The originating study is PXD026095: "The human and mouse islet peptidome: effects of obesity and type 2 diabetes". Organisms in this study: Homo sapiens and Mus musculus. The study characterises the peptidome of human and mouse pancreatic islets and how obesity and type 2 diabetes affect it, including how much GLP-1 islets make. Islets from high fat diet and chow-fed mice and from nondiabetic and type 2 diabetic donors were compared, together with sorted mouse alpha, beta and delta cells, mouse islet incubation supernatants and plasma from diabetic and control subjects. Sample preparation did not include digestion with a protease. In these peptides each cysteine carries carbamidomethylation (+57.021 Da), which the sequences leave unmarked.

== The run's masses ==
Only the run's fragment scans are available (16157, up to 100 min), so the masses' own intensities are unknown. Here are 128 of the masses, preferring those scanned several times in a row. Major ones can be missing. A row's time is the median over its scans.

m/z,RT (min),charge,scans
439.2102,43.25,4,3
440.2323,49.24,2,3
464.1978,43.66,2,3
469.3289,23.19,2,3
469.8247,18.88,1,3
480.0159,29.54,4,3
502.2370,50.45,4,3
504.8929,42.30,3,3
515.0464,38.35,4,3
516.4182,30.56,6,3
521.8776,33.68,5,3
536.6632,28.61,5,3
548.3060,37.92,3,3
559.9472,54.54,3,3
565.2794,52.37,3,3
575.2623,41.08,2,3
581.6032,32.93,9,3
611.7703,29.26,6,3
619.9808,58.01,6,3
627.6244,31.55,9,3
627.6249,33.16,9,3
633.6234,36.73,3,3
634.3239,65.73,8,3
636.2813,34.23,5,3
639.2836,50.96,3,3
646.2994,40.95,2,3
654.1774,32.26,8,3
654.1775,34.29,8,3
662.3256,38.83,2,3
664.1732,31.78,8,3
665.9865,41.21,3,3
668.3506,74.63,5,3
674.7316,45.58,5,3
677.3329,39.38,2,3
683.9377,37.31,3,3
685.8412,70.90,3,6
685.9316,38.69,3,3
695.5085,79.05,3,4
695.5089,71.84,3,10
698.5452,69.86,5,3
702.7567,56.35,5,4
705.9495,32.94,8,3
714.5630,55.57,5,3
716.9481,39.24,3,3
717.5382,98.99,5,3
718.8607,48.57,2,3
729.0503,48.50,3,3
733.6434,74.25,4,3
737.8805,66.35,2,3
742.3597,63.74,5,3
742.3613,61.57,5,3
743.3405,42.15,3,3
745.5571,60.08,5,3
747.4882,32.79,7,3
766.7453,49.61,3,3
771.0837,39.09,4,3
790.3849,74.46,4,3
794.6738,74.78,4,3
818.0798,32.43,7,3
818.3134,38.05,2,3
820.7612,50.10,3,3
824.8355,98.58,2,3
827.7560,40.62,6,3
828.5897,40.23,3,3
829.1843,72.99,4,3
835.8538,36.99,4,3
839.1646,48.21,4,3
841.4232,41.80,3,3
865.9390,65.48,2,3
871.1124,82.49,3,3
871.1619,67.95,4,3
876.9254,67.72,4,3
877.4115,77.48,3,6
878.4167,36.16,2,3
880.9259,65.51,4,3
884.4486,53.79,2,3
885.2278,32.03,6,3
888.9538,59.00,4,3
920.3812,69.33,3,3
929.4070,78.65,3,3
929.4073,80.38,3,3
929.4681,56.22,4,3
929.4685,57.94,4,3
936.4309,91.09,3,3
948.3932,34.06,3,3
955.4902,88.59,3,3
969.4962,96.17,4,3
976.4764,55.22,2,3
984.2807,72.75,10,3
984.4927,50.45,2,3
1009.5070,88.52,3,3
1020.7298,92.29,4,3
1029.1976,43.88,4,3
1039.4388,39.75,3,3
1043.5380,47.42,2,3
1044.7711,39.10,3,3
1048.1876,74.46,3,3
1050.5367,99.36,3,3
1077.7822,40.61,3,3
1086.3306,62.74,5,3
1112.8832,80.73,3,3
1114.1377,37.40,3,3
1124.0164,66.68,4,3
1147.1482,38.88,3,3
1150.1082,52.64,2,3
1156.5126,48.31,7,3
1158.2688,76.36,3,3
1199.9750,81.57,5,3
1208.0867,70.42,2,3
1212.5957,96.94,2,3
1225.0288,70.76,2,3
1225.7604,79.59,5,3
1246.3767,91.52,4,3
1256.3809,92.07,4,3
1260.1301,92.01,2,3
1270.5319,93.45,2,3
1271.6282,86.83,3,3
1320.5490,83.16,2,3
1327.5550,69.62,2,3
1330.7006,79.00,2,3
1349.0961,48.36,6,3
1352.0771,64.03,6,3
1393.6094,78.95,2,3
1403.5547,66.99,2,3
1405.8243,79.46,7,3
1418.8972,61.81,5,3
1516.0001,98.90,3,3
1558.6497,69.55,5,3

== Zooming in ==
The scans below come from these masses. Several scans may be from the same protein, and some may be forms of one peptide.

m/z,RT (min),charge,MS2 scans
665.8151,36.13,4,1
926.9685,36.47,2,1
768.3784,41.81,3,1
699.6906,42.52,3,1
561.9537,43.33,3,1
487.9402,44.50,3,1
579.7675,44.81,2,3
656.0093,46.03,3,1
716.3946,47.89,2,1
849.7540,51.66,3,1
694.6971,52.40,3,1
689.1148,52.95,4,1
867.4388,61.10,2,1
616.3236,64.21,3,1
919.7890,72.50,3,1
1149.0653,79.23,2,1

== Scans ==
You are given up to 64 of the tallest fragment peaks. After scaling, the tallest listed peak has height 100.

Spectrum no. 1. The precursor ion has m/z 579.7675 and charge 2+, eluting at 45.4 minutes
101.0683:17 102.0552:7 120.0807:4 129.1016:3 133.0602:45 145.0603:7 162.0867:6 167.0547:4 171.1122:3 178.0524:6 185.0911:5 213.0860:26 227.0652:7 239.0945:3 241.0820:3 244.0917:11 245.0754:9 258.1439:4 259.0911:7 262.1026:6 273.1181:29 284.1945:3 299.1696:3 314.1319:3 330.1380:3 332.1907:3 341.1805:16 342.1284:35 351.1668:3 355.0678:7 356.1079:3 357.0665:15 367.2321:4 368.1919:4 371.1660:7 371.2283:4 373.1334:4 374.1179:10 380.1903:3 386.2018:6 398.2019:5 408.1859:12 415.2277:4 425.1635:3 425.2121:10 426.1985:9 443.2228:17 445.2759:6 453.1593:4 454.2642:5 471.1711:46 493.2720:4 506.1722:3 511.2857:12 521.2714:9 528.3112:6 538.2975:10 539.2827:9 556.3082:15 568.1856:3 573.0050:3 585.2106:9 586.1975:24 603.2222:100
Interpreted peaks: 133.0602 (y1); 262.1026 (y2); 506.1722 (y4); 603.2222 (y5); 145.0603 (b2); 273.1181 (b3); 386.2018 (b4); 443.2228 (b5); 556.3082 (b6); 244.0917 (y2-H2O); 245.0754 (y2-NH3); 373.1334 (y3-H2O); 374.1179 (y3-NH3); 585.2106 (y5-H2O); 586.1975 (y5-NH3); 368.1919 (b4-H2O); 425.2121 (b5-H2O); 426.1985 (b5-NH3); 538.2975 (b6-H2O); 539.2827 (b6-NH3); 415.2277 (a5); 528.3112 (a6); 171.1122 (internal LG); 185.0911 (internal PD-CO); 213.0860 (internal PD); 241.0820 (internal EE-H2O); 259.0911 (internal EE); 284.1945 (internal LGL); 299.1696 (internal GQL); 342.1284 (internal PDE); 471.1711 (internal PDEE); 101.0683 (imm. Q); 102.0552 (imm. E)
Matches: {"SGQLGLPDEEN": "very high"}

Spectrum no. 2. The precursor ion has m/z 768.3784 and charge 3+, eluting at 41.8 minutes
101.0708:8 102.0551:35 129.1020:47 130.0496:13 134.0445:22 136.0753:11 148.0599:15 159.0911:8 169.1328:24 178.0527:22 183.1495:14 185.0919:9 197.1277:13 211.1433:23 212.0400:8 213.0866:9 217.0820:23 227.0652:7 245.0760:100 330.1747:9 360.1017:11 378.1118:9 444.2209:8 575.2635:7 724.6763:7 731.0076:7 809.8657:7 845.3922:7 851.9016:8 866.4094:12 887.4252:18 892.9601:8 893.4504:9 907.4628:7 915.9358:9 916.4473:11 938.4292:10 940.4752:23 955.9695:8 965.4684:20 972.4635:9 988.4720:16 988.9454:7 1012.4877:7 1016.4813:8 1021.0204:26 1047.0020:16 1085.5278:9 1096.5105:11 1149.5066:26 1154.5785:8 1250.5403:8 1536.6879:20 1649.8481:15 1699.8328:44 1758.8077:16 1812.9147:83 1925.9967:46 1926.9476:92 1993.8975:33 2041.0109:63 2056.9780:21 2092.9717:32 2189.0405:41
Interpreted peaks: 134.0445 (y1); 378.1118 (y3); 938.4292 (y7); 1149.5066 (y9); 575.2635 (y9++); 1250.5403 (y10); 1993.8975 (y17); 2092.9717 (y18); 1047.0020 (y18++); 211.1433 (b2); 1154.5785 (b11); 1649.8481 (b15); 1812.9147 (b16); 1925.9967 (b17); 2041.0109 (b18); 1021.0204 (b18++); 1085.5278 (b19++); 245.0760 (y2-H2O); 360.1017 (y3-H2O); 988.9454 (y17-NH3++); 1012.4877 (b18-NH3++); 183.1495 (a2); 169.1328 (internal PV-CO); 197.1277 (internal PV); 217.0820 (internal DT); 101.0708 (imm. Q); 102.0551 (imm. E); 136.0753 (imm. Y)
Matches: {"IPVGSLKNEDTPNRQYLDED": "very high"}

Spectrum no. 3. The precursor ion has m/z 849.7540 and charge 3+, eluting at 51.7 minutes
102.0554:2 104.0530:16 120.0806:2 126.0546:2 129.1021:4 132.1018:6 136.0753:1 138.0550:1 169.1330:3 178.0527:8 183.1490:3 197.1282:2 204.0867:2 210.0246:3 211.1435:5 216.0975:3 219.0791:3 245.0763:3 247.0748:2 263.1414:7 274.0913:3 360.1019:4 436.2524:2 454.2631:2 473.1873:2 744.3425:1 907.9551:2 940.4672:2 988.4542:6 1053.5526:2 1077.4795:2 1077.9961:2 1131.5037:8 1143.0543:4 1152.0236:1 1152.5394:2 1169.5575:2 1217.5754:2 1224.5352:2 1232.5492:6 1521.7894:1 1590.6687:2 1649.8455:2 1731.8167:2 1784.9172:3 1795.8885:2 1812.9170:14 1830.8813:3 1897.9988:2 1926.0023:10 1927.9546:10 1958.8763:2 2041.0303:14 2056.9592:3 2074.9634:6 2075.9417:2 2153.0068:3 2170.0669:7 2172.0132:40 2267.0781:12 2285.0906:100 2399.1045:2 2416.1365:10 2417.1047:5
Against scan 2, this peptide measures about 244.13 Da heavier. Recurring here: scan 2's b2, b15, b16, b17 and b18.
Interpreted peaks: 132.1018 (y1); 263.1414 (y2); 1217.5754 (y21++); 211.1435 (b2); 454.2631 (b5); 1053.5526 (b10); 1521.7894 (b14); 1649.8455 (b15); 1812.9170 (b16); 1926.0023 (b17); 2041.0303 (b18); 2170.0669 (b19); 2285.0906 (b20); 1143.0543 (b20++); 2416.1365 (b21); 2417.1047 (y21-NH3); 436.2524 (b5-H2O); 1795.8885 (b16-NH3); 2267.0781 (b20-H2O); 2399.1045 (b21-NH3); 183.1490 (a2); 1784.9172 (a16); 1897.9988 (a17); 169.1330 (internal PV-CO); 197.1282 (internal PV); 219.0791 (internal DM-CO); 245.0763 (internal ED); 247.0748 (internal DM); 360.1019 (internal DED); 473.1873 (internal LDED); 102.0554 (imm. E); 104.0530 (imm. M); 136.0753 (imm. Y)
Matches: {"IPVGSLKNEDTPNRQYLDEDML": "very high"}

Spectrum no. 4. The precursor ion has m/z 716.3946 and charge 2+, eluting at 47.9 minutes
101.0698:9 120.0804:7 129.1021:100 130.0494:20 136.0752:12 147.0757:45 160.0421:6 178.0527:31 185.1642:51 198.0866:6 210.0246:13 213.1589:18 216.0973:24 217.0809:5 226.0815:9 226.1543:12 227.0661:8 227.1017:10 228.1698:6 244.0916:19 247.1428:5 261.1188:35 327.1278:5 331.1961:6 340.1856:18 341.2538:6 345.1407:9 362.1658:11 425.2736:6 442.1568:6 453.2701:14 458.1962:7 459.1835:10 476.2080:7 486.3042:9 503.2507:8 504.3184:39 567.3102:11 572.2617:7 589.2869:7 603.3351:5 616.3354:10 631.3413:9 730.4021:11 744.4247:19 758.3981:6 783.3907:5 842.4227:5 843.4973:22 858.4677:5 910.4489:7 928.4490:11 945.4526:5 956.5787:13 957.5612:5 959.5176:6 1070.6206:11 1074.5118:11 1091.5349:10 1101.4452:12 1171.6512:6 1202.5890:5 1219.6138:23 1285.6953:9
Interpreted peaks: 147.0757 (y1); 261.1188 (y2); 362.1658 (y3); 476.2080 (y4); 589.2869 (y5); 1091.5349 (y9); 1219.6138 (y10); 213.1589 (b2); 341.2538 (b3); 504.3184 (b4); 730.4021 (b6); 843.4973 (b7); 956.5787 (b8); 1070.6206 (b9); 1171.6512 (b10); 1285.6953 (b11); 130.0494 (y1-NH3); 244.0916 (y2-NH3); 345.1407 (y3-NH3); 458.1962 (y4-H2O); 459.1835 (y4-NH3); 572.2617 (y5-NH3); 910.4489 (y8-H2O); 1074.5118 (y9-NH3); 1202.5890 (y10-NH3); 486.3042 (b4-H2O); 185.1642 (a2); 198.0866 (internal NT-H2O); 216.0973 (internal NT); 227.1017 (internal PE); 228.1698 (internal VK); 340.1856 (internal PEL); 453.2701 (internal PELL); 503.2507 (internal YPEL); 567.3102 (internal PELLN); 101.0698 (imm. Q); 136.0752 (imm. Y)
Matches: {"LVKYPELLNTNQ": "very high"}

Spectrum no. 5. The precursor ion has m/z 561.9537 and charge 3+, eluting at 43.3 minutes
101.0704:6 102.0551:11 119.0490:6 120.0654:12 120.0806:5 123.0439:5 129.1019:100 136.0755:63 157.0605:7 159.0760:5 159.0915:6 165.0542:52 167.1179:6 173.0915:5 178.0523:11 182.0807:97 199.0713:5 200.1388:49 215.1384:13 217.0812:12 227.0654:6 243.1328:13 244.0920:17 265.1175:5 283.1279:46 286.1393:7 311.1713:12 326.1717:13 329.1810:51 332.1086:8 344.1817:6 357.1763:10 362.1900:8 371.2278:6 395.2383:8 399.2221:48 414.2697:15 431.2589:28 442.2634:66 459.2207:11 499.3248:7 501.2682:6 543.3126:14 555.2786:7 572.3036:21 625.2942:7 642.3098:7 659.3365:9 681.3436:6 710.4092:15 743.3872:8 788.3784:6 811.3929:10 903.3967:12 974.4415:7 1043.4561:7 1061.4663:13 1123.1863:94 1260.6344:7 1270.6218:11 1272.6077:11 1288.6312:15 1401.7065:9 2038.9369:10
Interpreted peaks: 182.0807 (y1); 283.1279 (y2); 710.4092 (y6); 459.2207 (b4); 572.3036 (b5); 659.3365 (b6); 788.3784 (b7); 903.3967 (b8); 974.4415 (b9); 1061.4663 (b10); 1288.6312 (b12); 1401.7065 (b13); 265.1175 (y2-H2O); 555.2786 (b5-NH3); 642.3098 (b6-NH3); 1043.4561 (b10-H2O); 1270.6218 (b12-H2O); 743.3872 (b14-NH3++); 1260.6344 (a12); 311.1713 (internal QLS-H2O); 329.1810 (internal QLS); 332.1086 (internal SED); 357.1763 (internal DQL); 101.0704 (imm. Q); 102.0551 (imm. E); 136.0755 (imm. Y)
Matches: {"SKDQLSEDASKVITY": "very high"}

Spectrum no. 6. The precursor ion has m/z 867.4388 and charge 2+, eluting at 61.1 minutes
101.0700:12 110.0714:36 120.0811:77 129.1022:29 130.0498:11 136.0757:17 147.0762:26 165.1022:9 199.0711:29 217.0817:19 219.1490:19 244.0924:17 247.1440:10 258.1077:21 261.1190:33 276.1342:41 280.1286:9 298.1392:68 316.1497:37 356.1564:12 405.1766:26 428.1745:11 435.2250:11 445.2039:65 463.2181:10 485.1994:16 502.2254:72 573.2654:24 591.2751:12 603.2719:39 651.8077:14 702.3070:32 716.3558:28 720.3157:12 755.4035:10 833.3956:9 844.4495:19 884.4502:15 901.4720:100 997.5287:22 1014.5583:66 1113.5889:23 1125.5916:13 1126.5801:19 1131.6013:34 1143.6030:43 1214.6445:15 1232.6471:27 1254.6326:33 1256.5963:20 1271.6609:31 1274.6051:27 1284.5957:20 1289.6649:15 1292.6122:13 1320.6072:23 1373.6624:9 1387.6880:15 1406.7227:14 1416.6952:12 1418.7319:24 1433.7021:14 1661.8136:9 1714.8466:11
Interpreted peaks: 147.0762 (y1); 261.1190 (y2); 445.2039 (y4); 502.2254 (y5); 603.2719 (y6); 716.3558 (y7); 844.4495 (y8); 901.4720 (y9); 1014.5583 (y10); 1143.6030 (y11); 1271.6609 (y12); 1418.7319 (y13); 217.0817 (b2); 316.1497 (b3); 463.2181 (b4); 591.2751 (b5); 720.3157 (b6); 833.3956 (b7); 1131.6013 (b10); 1232.6471 (b11); 1289.6649 (b12); 130.0498 (y1-NH3); 244.0924 (y2-NH3); 428.1745 (y4-NH3); 485.1994 (y5-NH3); 884.4502 (y9-NH3); 997.5287 (y10-NH3); 1125.5916 (y11-H2O); 1126.5801 (y11-NH3); 1254.6326 (y12-NH3); 199.0711 (b2-H2O); 298.1392 (b3-H2O); 573.2654 (b5-H2O); 702.3070 (b6-H2O); 1113.5889 (b10-H2O); 1214.6445 (b11-H2O); 435.2250 (a4); 219.1490 (internal VF-CO); 247.1440 (internal VF); 258.1077 (internal QE); 276.1342 (internal FQ); 356.1564 (internal GPSN); 405.1766 (internal FQE); 101.0700 (imm. Q); 120.0811 (imm. F)
Matches: {"ESVFQELGKLTGPSNQ": "very high"}

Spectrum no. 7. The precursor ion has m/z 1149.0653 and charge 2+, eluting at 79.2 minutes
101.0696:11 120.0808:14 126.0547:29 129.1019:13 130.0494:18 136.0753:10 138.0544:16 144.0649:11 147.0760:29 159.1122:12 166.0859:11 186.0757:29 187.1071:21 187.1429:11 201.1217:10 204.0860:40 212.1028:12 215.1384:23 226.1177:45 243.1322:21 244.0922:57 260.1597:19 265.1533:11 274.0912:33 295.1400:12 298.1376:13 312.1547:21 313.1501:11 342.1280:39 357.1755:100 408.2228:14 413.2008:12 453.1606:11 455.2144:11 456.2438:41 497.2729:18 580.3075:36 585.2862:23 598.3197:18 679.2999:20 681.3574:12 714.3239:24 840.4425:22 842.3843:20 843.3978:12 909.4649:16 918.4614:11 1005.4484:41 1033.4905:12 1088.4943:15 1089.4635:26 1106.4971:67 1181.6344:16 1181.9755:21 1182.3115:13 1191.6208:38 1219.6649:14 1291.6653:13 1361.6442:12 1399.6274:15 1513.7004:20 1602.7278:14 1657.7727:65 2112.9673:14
Interpreted peaks: 166.0859 (y1); 265.1533 (y2); 1191.6208 (y11); 244.0922 (b2); 357.1755 (b3); 456.2438 (b4); 585.2862 (b5); 714.3239 (b6); 842.3843 (b7); 1005.4484 (b8); 1106.4971 (b9); 1088.4943 (b9-H2O); 1089.4635 (b9-NH3); 1513.7004 (b13-H2O); 295.1400 (internal PQS-H2O); 313.1501 (internal PQS); 497.2729 (internal PQSLA); 598.3197 (internal PQSLAT); 101.0696 (imm. Q); 120.0808 (imm. F); 136.0753 (imm. Y); 843.3978 (b7 isotope)
Matches: {"NEIVEEQYTPQSLATLESVF": "very high"}

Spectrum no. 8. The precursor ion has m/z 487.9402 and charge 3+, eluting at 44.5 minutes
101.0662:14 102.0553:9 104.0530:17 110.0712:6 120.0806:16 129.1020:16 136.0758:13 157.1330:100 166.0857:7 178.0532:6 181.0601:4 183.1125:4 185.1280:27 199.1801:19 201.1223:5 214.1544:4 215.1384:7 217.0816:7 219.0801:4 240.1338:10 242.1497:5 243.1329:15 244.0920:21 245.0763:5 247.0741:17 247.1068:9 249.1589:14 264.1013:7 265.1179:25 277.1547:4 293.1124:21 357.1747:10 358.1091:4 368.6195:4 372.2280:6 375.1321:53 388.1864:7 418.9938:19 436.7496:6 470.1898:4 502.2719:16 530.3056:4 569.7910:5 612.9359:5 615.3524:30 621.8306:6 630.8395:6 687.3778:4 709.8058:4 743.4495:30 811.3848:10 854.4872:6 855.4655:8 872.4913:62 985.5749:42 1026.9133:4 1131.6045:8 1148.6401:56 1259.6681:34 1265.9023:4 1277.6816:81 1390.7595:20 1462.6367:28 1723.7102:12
Interpreted peaks: 502.2719 (y4); 615.3524 (y5); 743.4495 (y6); 372.2280 (y6++); 872.4913 (y7); 436.7496 (y7++); 985.5749 (y8); 1148.6401 (y9); 1277.6816 (y10); 1390.7595 (y11); 185.1280 (b2); 854.4872 (y7-H2O); 855.4655 (y7-NH3); 1131.6045 (y9-NH3); 1259.6681 (y10-H2O); 687.3778 (y11-NH3++); 157.1330 (a2); 215.1384 (internal LE-CO); 243.1329 (internal LE); 249.1589 (internal YI-CO); 265.1179 (internal EY-CO); 277.1547 (internal YI); 293.1124 (internal EY); 102.0553 (imm. E); 136.0758 (imm. Y)
Matches: {"ALEYIEKLRQQA": "very high"}

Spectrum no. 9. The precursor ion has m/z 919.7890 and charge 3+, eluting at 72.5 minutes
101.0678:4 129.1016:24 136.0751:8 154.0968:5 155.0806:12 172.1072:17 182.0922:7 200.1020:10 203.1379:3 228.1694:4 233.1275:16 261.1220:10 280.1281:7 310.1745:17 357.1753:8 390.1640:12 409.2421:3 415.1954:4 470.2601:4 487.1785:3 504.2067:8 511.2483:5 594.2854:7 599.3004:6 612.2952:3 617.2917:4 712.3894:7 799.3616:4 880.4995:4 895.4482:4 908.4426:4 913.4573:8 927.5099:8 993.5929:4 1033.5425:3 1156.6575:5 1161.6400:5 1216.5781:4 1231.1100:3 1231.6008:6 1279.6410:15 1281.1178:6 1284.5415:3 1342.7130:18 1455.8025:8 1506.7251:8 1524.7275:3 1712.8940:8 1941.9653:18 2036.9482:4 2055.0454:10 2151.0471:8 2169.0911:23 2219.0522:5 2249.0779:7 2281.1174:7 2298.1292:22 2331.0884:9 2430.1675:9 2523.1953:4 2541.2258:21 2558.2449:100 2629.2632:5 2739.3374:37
Interpreted peaks: 310.1745 (y2); 409.2421 (y3); 880.4995 (y7); 993.5929 (y8); 1156.6575 (y9); 1342.7130 (y11); 1455.8025 (y12); 1712.8940 (y14); 1941.9653 (y16); 2055.0454 (y17); 2169.0911 (y18); 2298.1292 (y19); 1231.1100 (y20++); 2558.2449 (y21); 2629.2632 (y22); 200.1020 (b2); 2281.1174 (y19-NH3); 2541.2258 (y21-NH3); 182.0922 (b2-H2O); 280.1281 (b3-NH3); 799.3616 (b7-NH3); 1284.5415 (b11-H2O); 2331.0884 (b20-H2O); 2430.1675 (b21-H2O); 172.1072 (a2); 228.1694 (internal VK); 233.1275 (internal PY-CO); 261.1220 (internal PY); 357.1753 (internal ENL); 390.1640 (internal PYE); 487.1785 (internal NDQE); 504.2067 (internal PYEN); 617.2917 (internal PYENL); 101.0678 (imm. Q); 136.0751 (imm. Y); 1231.6008 (y20++ isotope)
Matches: {"QAPYENLNDQELGEYLARMLVKY": "very high"}

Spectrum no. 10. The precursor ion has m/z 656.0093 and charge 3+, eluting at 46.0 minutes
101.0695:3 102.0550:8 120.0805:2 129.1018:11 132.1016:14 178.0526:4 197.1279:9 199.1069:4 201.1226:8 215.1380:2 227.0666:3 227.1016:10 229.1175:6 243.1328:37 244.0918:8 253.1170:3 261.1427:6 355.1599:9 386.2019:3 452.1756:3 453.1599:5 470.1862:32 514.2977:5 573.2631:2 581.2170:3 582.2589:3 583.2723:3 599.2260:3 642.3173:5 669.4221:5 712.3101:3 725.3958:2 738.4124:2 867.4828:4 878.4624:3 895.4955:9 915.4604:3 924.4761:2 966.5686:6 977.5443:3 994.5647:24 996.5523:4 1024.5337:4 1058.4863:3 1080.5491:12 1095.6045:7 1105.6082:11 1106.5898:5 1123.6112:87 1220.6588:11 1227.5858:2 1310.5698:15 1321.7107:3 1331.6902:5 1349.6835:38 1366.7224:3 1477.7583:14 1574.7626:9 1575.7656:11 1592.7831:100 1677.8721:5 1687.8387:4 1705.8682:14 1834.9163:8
Interpreted peaks: 132.1016 (y1); 261.1427 (y2); 386.2019 (b4); 514.2977 (b5); 725.3958 (b7); 895.4955 (b9); 994.5647 (b10); 1123.6112 (b11); 1220.6588 (b12); 1477.7583 (b14); 1592.7831 (b15); 1705.8682 (b16); 1834.9163 (b17); 243.1328 (y2-H2O); 120.0805 (b3-H2O++); 878.4624 (b9-NH3); 977.5443 (b10-NH3); 1106.5898 (b11-NH3); 1331.6902 (b13-H2O); 1574.7626 (b15-H2O); 1575.7656 (b15-NH3); 966.5686 (a10); 1095.6045 (a11); 1677.8721 (a16); 199.1069 (internal EP-CO); 201.1226 (internal VE-CO); 227.1016 (internal EP); 229.1175 (internal VE); 244.0918 (internal QD); 355.1599 (internal PEQ); 470.1862 (internal PEQD); 583.2723 (internal PEQDL); 712.3101 (internal PEQDLE); 101.0695 (imm. Q); 102.0550 (imm. E)
Matches: {"KAGEKPNGLVEPEQDLEL": "very high"}

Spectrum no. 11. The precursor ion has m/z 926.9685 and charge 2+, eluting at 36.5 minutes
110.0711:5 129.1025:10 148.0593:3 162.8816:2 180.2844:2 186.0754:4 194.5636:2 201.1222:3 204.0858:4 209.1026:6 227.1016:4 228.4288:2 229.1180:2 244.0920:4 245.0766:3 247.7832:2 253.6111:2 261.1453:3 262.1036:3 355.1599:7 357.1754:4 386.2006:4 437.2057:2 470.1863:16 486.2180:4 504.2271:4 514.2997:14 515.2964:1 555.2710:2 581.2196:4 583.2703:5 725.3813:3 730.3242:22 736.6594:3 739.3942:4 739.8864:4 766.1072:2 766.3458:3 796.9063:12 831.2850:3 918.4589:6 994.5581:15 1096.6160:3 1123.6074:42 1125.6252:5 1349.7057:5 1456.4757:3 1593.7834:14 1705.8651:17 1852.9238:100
Against scan 10, the neutral mass is about 113.08 Da lighter. Recurring here: scan 10's b4, b5, b7, b10, b11 and b16. Moved by the same mass: that scan's y2 to 148.0593 (y1 here).
Interpreted peaks: 148.0593 (y1); 261.1453 (y2); 504.2271 (y4); 730.3242 (y6); 386.2006 (b4); 514.2997 (b5); 725.3813 (b7); 994.5581 (b10); 1123.6074 (b11); 1349.7057 (b13); 739.3942 (b14++); 796.9063 (b15++); 1705.8651 (b16); 486.2180 (y4-H2O); 918.4589 (prec-NH3++); 1852.9238 (prec); 355.1599 (internal PEQ); 357.1754 (internal QDL); 470.1863 (internal PEQD); 583.2703 (internal PEQDL); 515.2964 (b5 isotope); 739.8864 (b14++ isotope)
Matches: {"KAGEKPNGLVEPEQDLE": "very high"}

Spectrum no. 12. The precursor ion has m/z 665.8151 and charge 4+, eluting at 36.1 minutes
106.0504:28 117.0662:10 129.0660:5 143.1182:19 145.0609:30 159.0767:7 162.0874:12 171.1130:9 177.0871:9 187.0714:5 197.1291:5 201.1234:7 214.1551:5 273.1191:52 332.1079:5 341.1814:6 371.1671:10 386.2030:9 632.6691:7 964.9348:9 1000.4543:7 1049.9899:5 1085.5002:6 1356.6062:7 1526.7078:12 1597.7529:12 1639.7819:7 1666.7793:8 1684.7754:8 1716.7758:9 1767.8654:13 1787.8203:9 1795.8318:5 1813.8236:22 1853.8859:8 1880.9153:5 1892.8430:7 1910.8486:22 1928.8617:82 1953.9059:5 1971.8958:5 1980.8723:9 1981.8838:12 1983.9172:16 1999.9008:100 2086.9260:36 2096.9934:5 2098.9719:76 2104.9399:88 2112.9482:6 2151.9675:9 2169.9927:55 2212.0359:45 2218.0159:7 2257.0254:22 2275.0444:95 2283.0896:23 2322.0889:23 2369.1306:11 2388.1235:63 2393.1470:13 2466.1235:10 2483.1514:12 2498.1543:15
Against scan 1, this peptide measures about 1501.71 Da heavier. The peaks in common include that scan's b2, b3 and b4. Shifted by that mass: scan 1's y5 to 2104.9399 (y18 here).
Interpreted peaks: 106.0504 (y1); 177.0871 (y2); 1892.8430 (y16); 2104.9399 (y18); 2218.0159 (y19); 2275.0444 (y20); 2388.1235 (y21); 145.0609 (b2); 273.1191 (b3); 386.2030 (b4); 2369.1306 (b21); 159.0767 (y2-H2O); 2086.9260 (y18-H2O); 2257.0254 (y20-H2O); 2498.1543 (y22-H2O); 117.0662 (a2); 332.1079 (internal SED)
Matches: {"SGQLGLPDEENRRESKDQLSEDAS": "high"}

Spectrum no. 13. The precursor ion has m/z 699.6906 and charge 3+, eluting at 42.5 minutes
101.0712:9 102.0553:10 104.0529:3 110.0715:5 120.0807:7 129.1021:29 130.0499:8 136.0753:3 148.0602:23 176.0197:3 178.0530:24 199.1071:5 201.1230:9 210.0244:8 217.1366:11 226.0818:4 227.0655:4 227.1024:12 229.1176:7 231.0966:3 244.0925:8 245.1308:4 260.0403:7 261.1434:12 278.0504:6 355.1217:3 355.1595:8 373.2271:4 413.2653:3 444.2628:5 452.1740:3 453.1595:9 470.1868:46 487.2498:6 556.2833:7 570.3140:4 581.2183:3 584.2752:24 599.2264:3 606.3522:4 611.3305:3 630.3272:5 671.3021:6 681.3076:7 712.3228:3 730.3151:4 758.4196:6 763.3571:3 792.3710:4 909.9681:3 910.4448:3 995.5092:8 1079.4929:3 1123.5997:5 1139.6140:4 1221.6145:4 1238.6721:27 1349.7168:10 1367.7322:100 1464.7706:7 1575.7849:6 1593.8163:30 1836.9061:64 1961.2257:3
Relative to scan 11, this peptide measures about 244.13 Da heavier. Recurring here: that scan's y1, y2 and y6. Moved by the same mass: that scan's b4 to 630.3272 (b6 here), b5 to 758.4196 (b7 here), b10 to 1238.6721 (b12 here), b11 to 1367.7322 (b13 here), b13 to 1593.8163 (b15 here).
Interpreted peaks: 148.0602 (y1); 261.1434 (y2); 730.3151 (y6); 245.1308 (b2); 373.2271 (b3); 444.2628 (b4); 630.3272 (b6); 758.4196 (b7); 1139.6140 (b11); 570.3140 (b11++); 1238.6721 (b12); 1367.7322 (b13); 1464.7706 (b14); 1593.8163 (b15); 1836.9061 (b17); 130.0499 (y1-H2O); 712.3228 (y6-H2O); 611.3305 (b12-NH3++); 1349.7168 (b13-H2O); 910.4448 (b17-NH3++); 217.1366 (a2); 199.1071 (internal EP-CO); 201.1230 (internal VE-CO); 227.1024 (internal EP); 229.1176 (internal VE); 244.0925 (internal QD); 355.1595 (internal PEQ); 470.1868 (internal PEQD); 101.0712 (imm. Q); 102.0553 (imm. E); 104.0529 (imm. M)
Matches: {"MLKAGEKPNGLVEPEQDLE": "very high"}

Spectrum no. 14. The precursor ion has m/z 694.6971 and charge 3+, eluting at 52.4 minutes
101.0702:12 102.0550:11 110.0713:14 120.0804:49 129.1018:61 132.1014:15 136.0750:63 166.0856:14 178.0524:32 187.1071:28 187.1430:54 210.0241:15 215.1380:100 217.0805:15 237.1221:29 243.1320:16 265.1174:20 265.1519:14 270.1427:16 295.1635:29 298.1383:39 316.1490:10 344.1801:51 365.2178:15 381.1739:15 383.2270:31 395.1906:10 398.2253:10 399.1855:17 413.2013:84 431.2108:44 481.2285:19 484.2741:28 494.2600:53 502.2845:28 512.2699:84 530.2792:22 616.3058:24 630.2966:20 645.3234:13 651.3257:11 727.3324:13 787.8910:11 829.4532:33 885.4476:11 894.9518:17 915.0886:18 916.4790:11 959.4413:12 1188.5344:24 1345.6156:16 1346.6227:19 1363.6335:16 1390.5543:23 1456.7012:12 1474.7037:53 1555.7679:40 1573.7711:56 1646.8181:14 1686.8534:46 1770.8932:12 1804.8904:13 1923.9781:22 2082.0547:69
Interpreted peaks: 132.1014 (y1); 295.1635 (y2); 616.3058 (b5); 1188.5344 (b10); 630.2966 (b11++); 1346.6227 (b12); 1474.7037 (b13); 1573.7711 (b14); 1686.8534 (b15); 727.3324 (b6-NH3); 1456.7012 (b13-H2O); 1555.7679 (b14-H2O); 1770.8932 (b16-NH3); 885.4476 (b16-H2O++); 2082.0547 (prec); 101.0702 (imm. Q); 102.0550 (imm. E); 136.0750 (imm. Y)
Matches: {"RESKDQLSEDASKVITYL": "very high"}

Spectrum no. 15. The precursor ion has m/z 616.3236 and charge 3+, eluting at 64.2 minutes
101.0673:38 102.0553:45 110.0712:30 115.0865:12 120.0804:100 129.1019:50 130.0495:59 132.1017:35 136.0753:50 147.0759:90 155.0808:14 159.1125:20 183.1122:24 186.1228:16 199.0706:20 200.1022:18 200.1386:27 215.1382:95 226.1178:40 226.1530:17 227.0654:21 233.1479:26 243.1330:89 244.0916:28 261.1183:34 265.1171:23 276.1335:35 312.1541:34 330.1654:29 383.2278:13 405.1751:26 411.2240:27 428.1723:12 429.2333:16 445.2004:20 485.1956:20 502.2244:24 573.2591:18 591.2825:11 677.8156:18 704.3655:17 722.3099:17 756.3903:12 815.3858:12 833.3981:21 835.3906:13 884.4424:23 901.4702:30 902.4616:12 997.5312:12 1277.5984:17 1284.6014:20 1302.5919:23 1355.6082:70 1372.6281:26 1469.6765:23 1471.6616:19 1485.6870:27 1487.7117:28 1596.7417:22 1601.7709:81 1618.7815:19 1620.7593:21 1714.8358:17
Compared with scan 6, this peptide measures about 113.09 Da heavier. Shared peaks include scan 6's y1, y2, y4, y5 and y9. Shifted by that mass: scan 6's b2 to 330.1654 (b3 here), b3 to 429.2333 (b4 here), b5 to 704.3655 (b6 here), b6 to 833.3981 (b7 here).
Interpreted peaks: 147.0759 (y1); 261.1183 (y2); 445.2004 (y4); 502.2244 (y5); 901.4702 (y9); 243.1330 (b2); 330.1654 (b3); 429.2333 (b4); 704.3655 (b6); 833.3981 (b7); 130.0495 (y1-NH3); 244.0916 (y2-NH3); 428.1723 (y4-NH3); 485.1956 (y5-NH3); 884.4424 (y9-NH3); 997.5312 (y10-NH3); 312.1541 (b3-H2O); 411.2240 (b4-H2O); 815.3858 (b7-H2O); 215.1382 (a2); 155.0808 (internal GP); 186.1228 (internal GK); 276.1335 (internal FQ); 405.1751 (internal FQE); 102.0553 (imm. E); 120.0804 (imm. F); 902.4616 (y9 isotope)
Matches: {"LESVFQELGKLTGPSNQ": "very high"}

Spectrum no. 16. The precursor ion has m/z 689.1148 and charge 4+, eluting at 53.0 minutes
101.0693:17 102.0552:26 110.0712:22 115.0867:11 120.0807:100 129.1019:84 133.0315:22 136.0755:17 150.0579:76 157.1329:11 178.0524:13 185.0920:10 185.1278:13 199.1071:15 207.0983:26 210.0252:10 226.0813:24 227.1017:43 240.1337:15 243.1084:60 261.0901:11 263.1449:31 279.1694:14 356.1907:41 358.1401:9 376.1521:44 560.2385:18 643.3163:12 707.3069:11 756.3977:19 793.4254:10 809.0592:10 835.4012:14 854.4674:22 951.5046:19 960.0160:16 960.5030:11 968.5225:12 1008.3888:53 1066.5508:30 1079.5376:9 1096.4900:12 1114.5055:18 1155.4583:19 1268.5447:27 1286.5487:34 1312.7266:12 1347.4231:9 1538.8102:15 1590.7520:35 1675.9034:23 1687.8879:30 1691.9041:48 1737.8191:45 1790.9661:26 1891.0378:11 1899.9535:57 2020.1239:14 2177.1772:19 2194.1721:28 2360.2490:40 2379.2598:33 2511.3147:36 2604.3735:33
Interpreted peaks: 150.0579 (y1); 376.1521 (y3); 560.2385 (y5); 707.3069 (y6); 835.4012 (y7); 1687.8879 (y14); 1899.9535 (y16); 2511.3147 (y21); 243.1084 (b2); 356.1907 (b3); 854.4674 (b7); 1066.5508 (b9); 1691.9041 (b14); 1790.9661 (b15); 960.0160 (b16++); 2194.1721 (b18); 793.4254 (b20+++); 2604.3735 (b22); 261.0901 (y2-H2O); 358.1401 (y3-H2O); 226.0813 (b2-NH3); 2177.1772 (b18-NH3); 2360.2490 (b20-H2O); 185.0920 (internal PS); 199.1071 (internal EP-CO); 227.1017 (internal EP); 101.0693 (imm. Q); 102.0552 (imm. E); 120.0807 (imm. F); 960.5030 (b16++ isotope)
Matches: {"NQLLQKEPDLRLENVQKFPSPEM": "very high"}

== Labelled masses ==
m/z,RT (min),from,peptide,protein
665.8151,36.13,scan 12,SGQLGLPDEENRRESKDQLSEDAS,Scg2
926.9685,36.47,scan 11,KAGEKPNGLVEPEQDLE,Scg2
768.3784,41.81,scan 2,IPVGSLKNEDTPNRQYLDED,Scg2
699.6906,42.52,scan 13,MLKAGEKPNGLVEPEQDLE,Scg2
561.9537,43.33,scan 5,SKDQLSEDASKVITY,Scg2
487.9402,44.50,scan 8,ALEYIEKLRQQA,Scg2
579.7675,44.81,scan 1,SGQLGLPDEEN,Scg2
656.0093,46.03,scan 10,KAGEKPNGLVEPEQDLEL,Scg2
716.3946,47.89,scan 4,LVKYPELLNTNQ,Scg2
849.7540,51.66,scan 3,IPVGSLKNEDTPNRQYLDEDML,Scg2
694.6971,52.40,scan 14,RESKDQLSEDASKVITYL,Scg2
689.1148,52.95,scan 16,NQLLQKEPDLRLENVQKFPSPEM,Scg2
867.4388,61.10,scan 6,ESVFQELGKLTGPSNQ,Scg2
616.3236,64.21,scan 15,LESVFQELGKLTGPSNQ,Scg2
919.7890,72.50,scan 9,QAPYENLNDQELGEYLARMLVKY,Scg2
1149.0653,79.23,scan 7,NEIVEEQYTPQSLATLESVF,Scg2

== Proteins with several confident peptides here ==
- Scans 1, 2, 3, 4, 5, 6, 7, 8, 9, 10, 11, 12, 13, 14, 15 and 16: 16 peptides of Secretogranin-2 (Scg2, Q03517, Mus musculus). These scans cover residues 33-55, 58-69, 185-216, 287-316, 370-389, 493-523 and 569-590 of its 617 residues.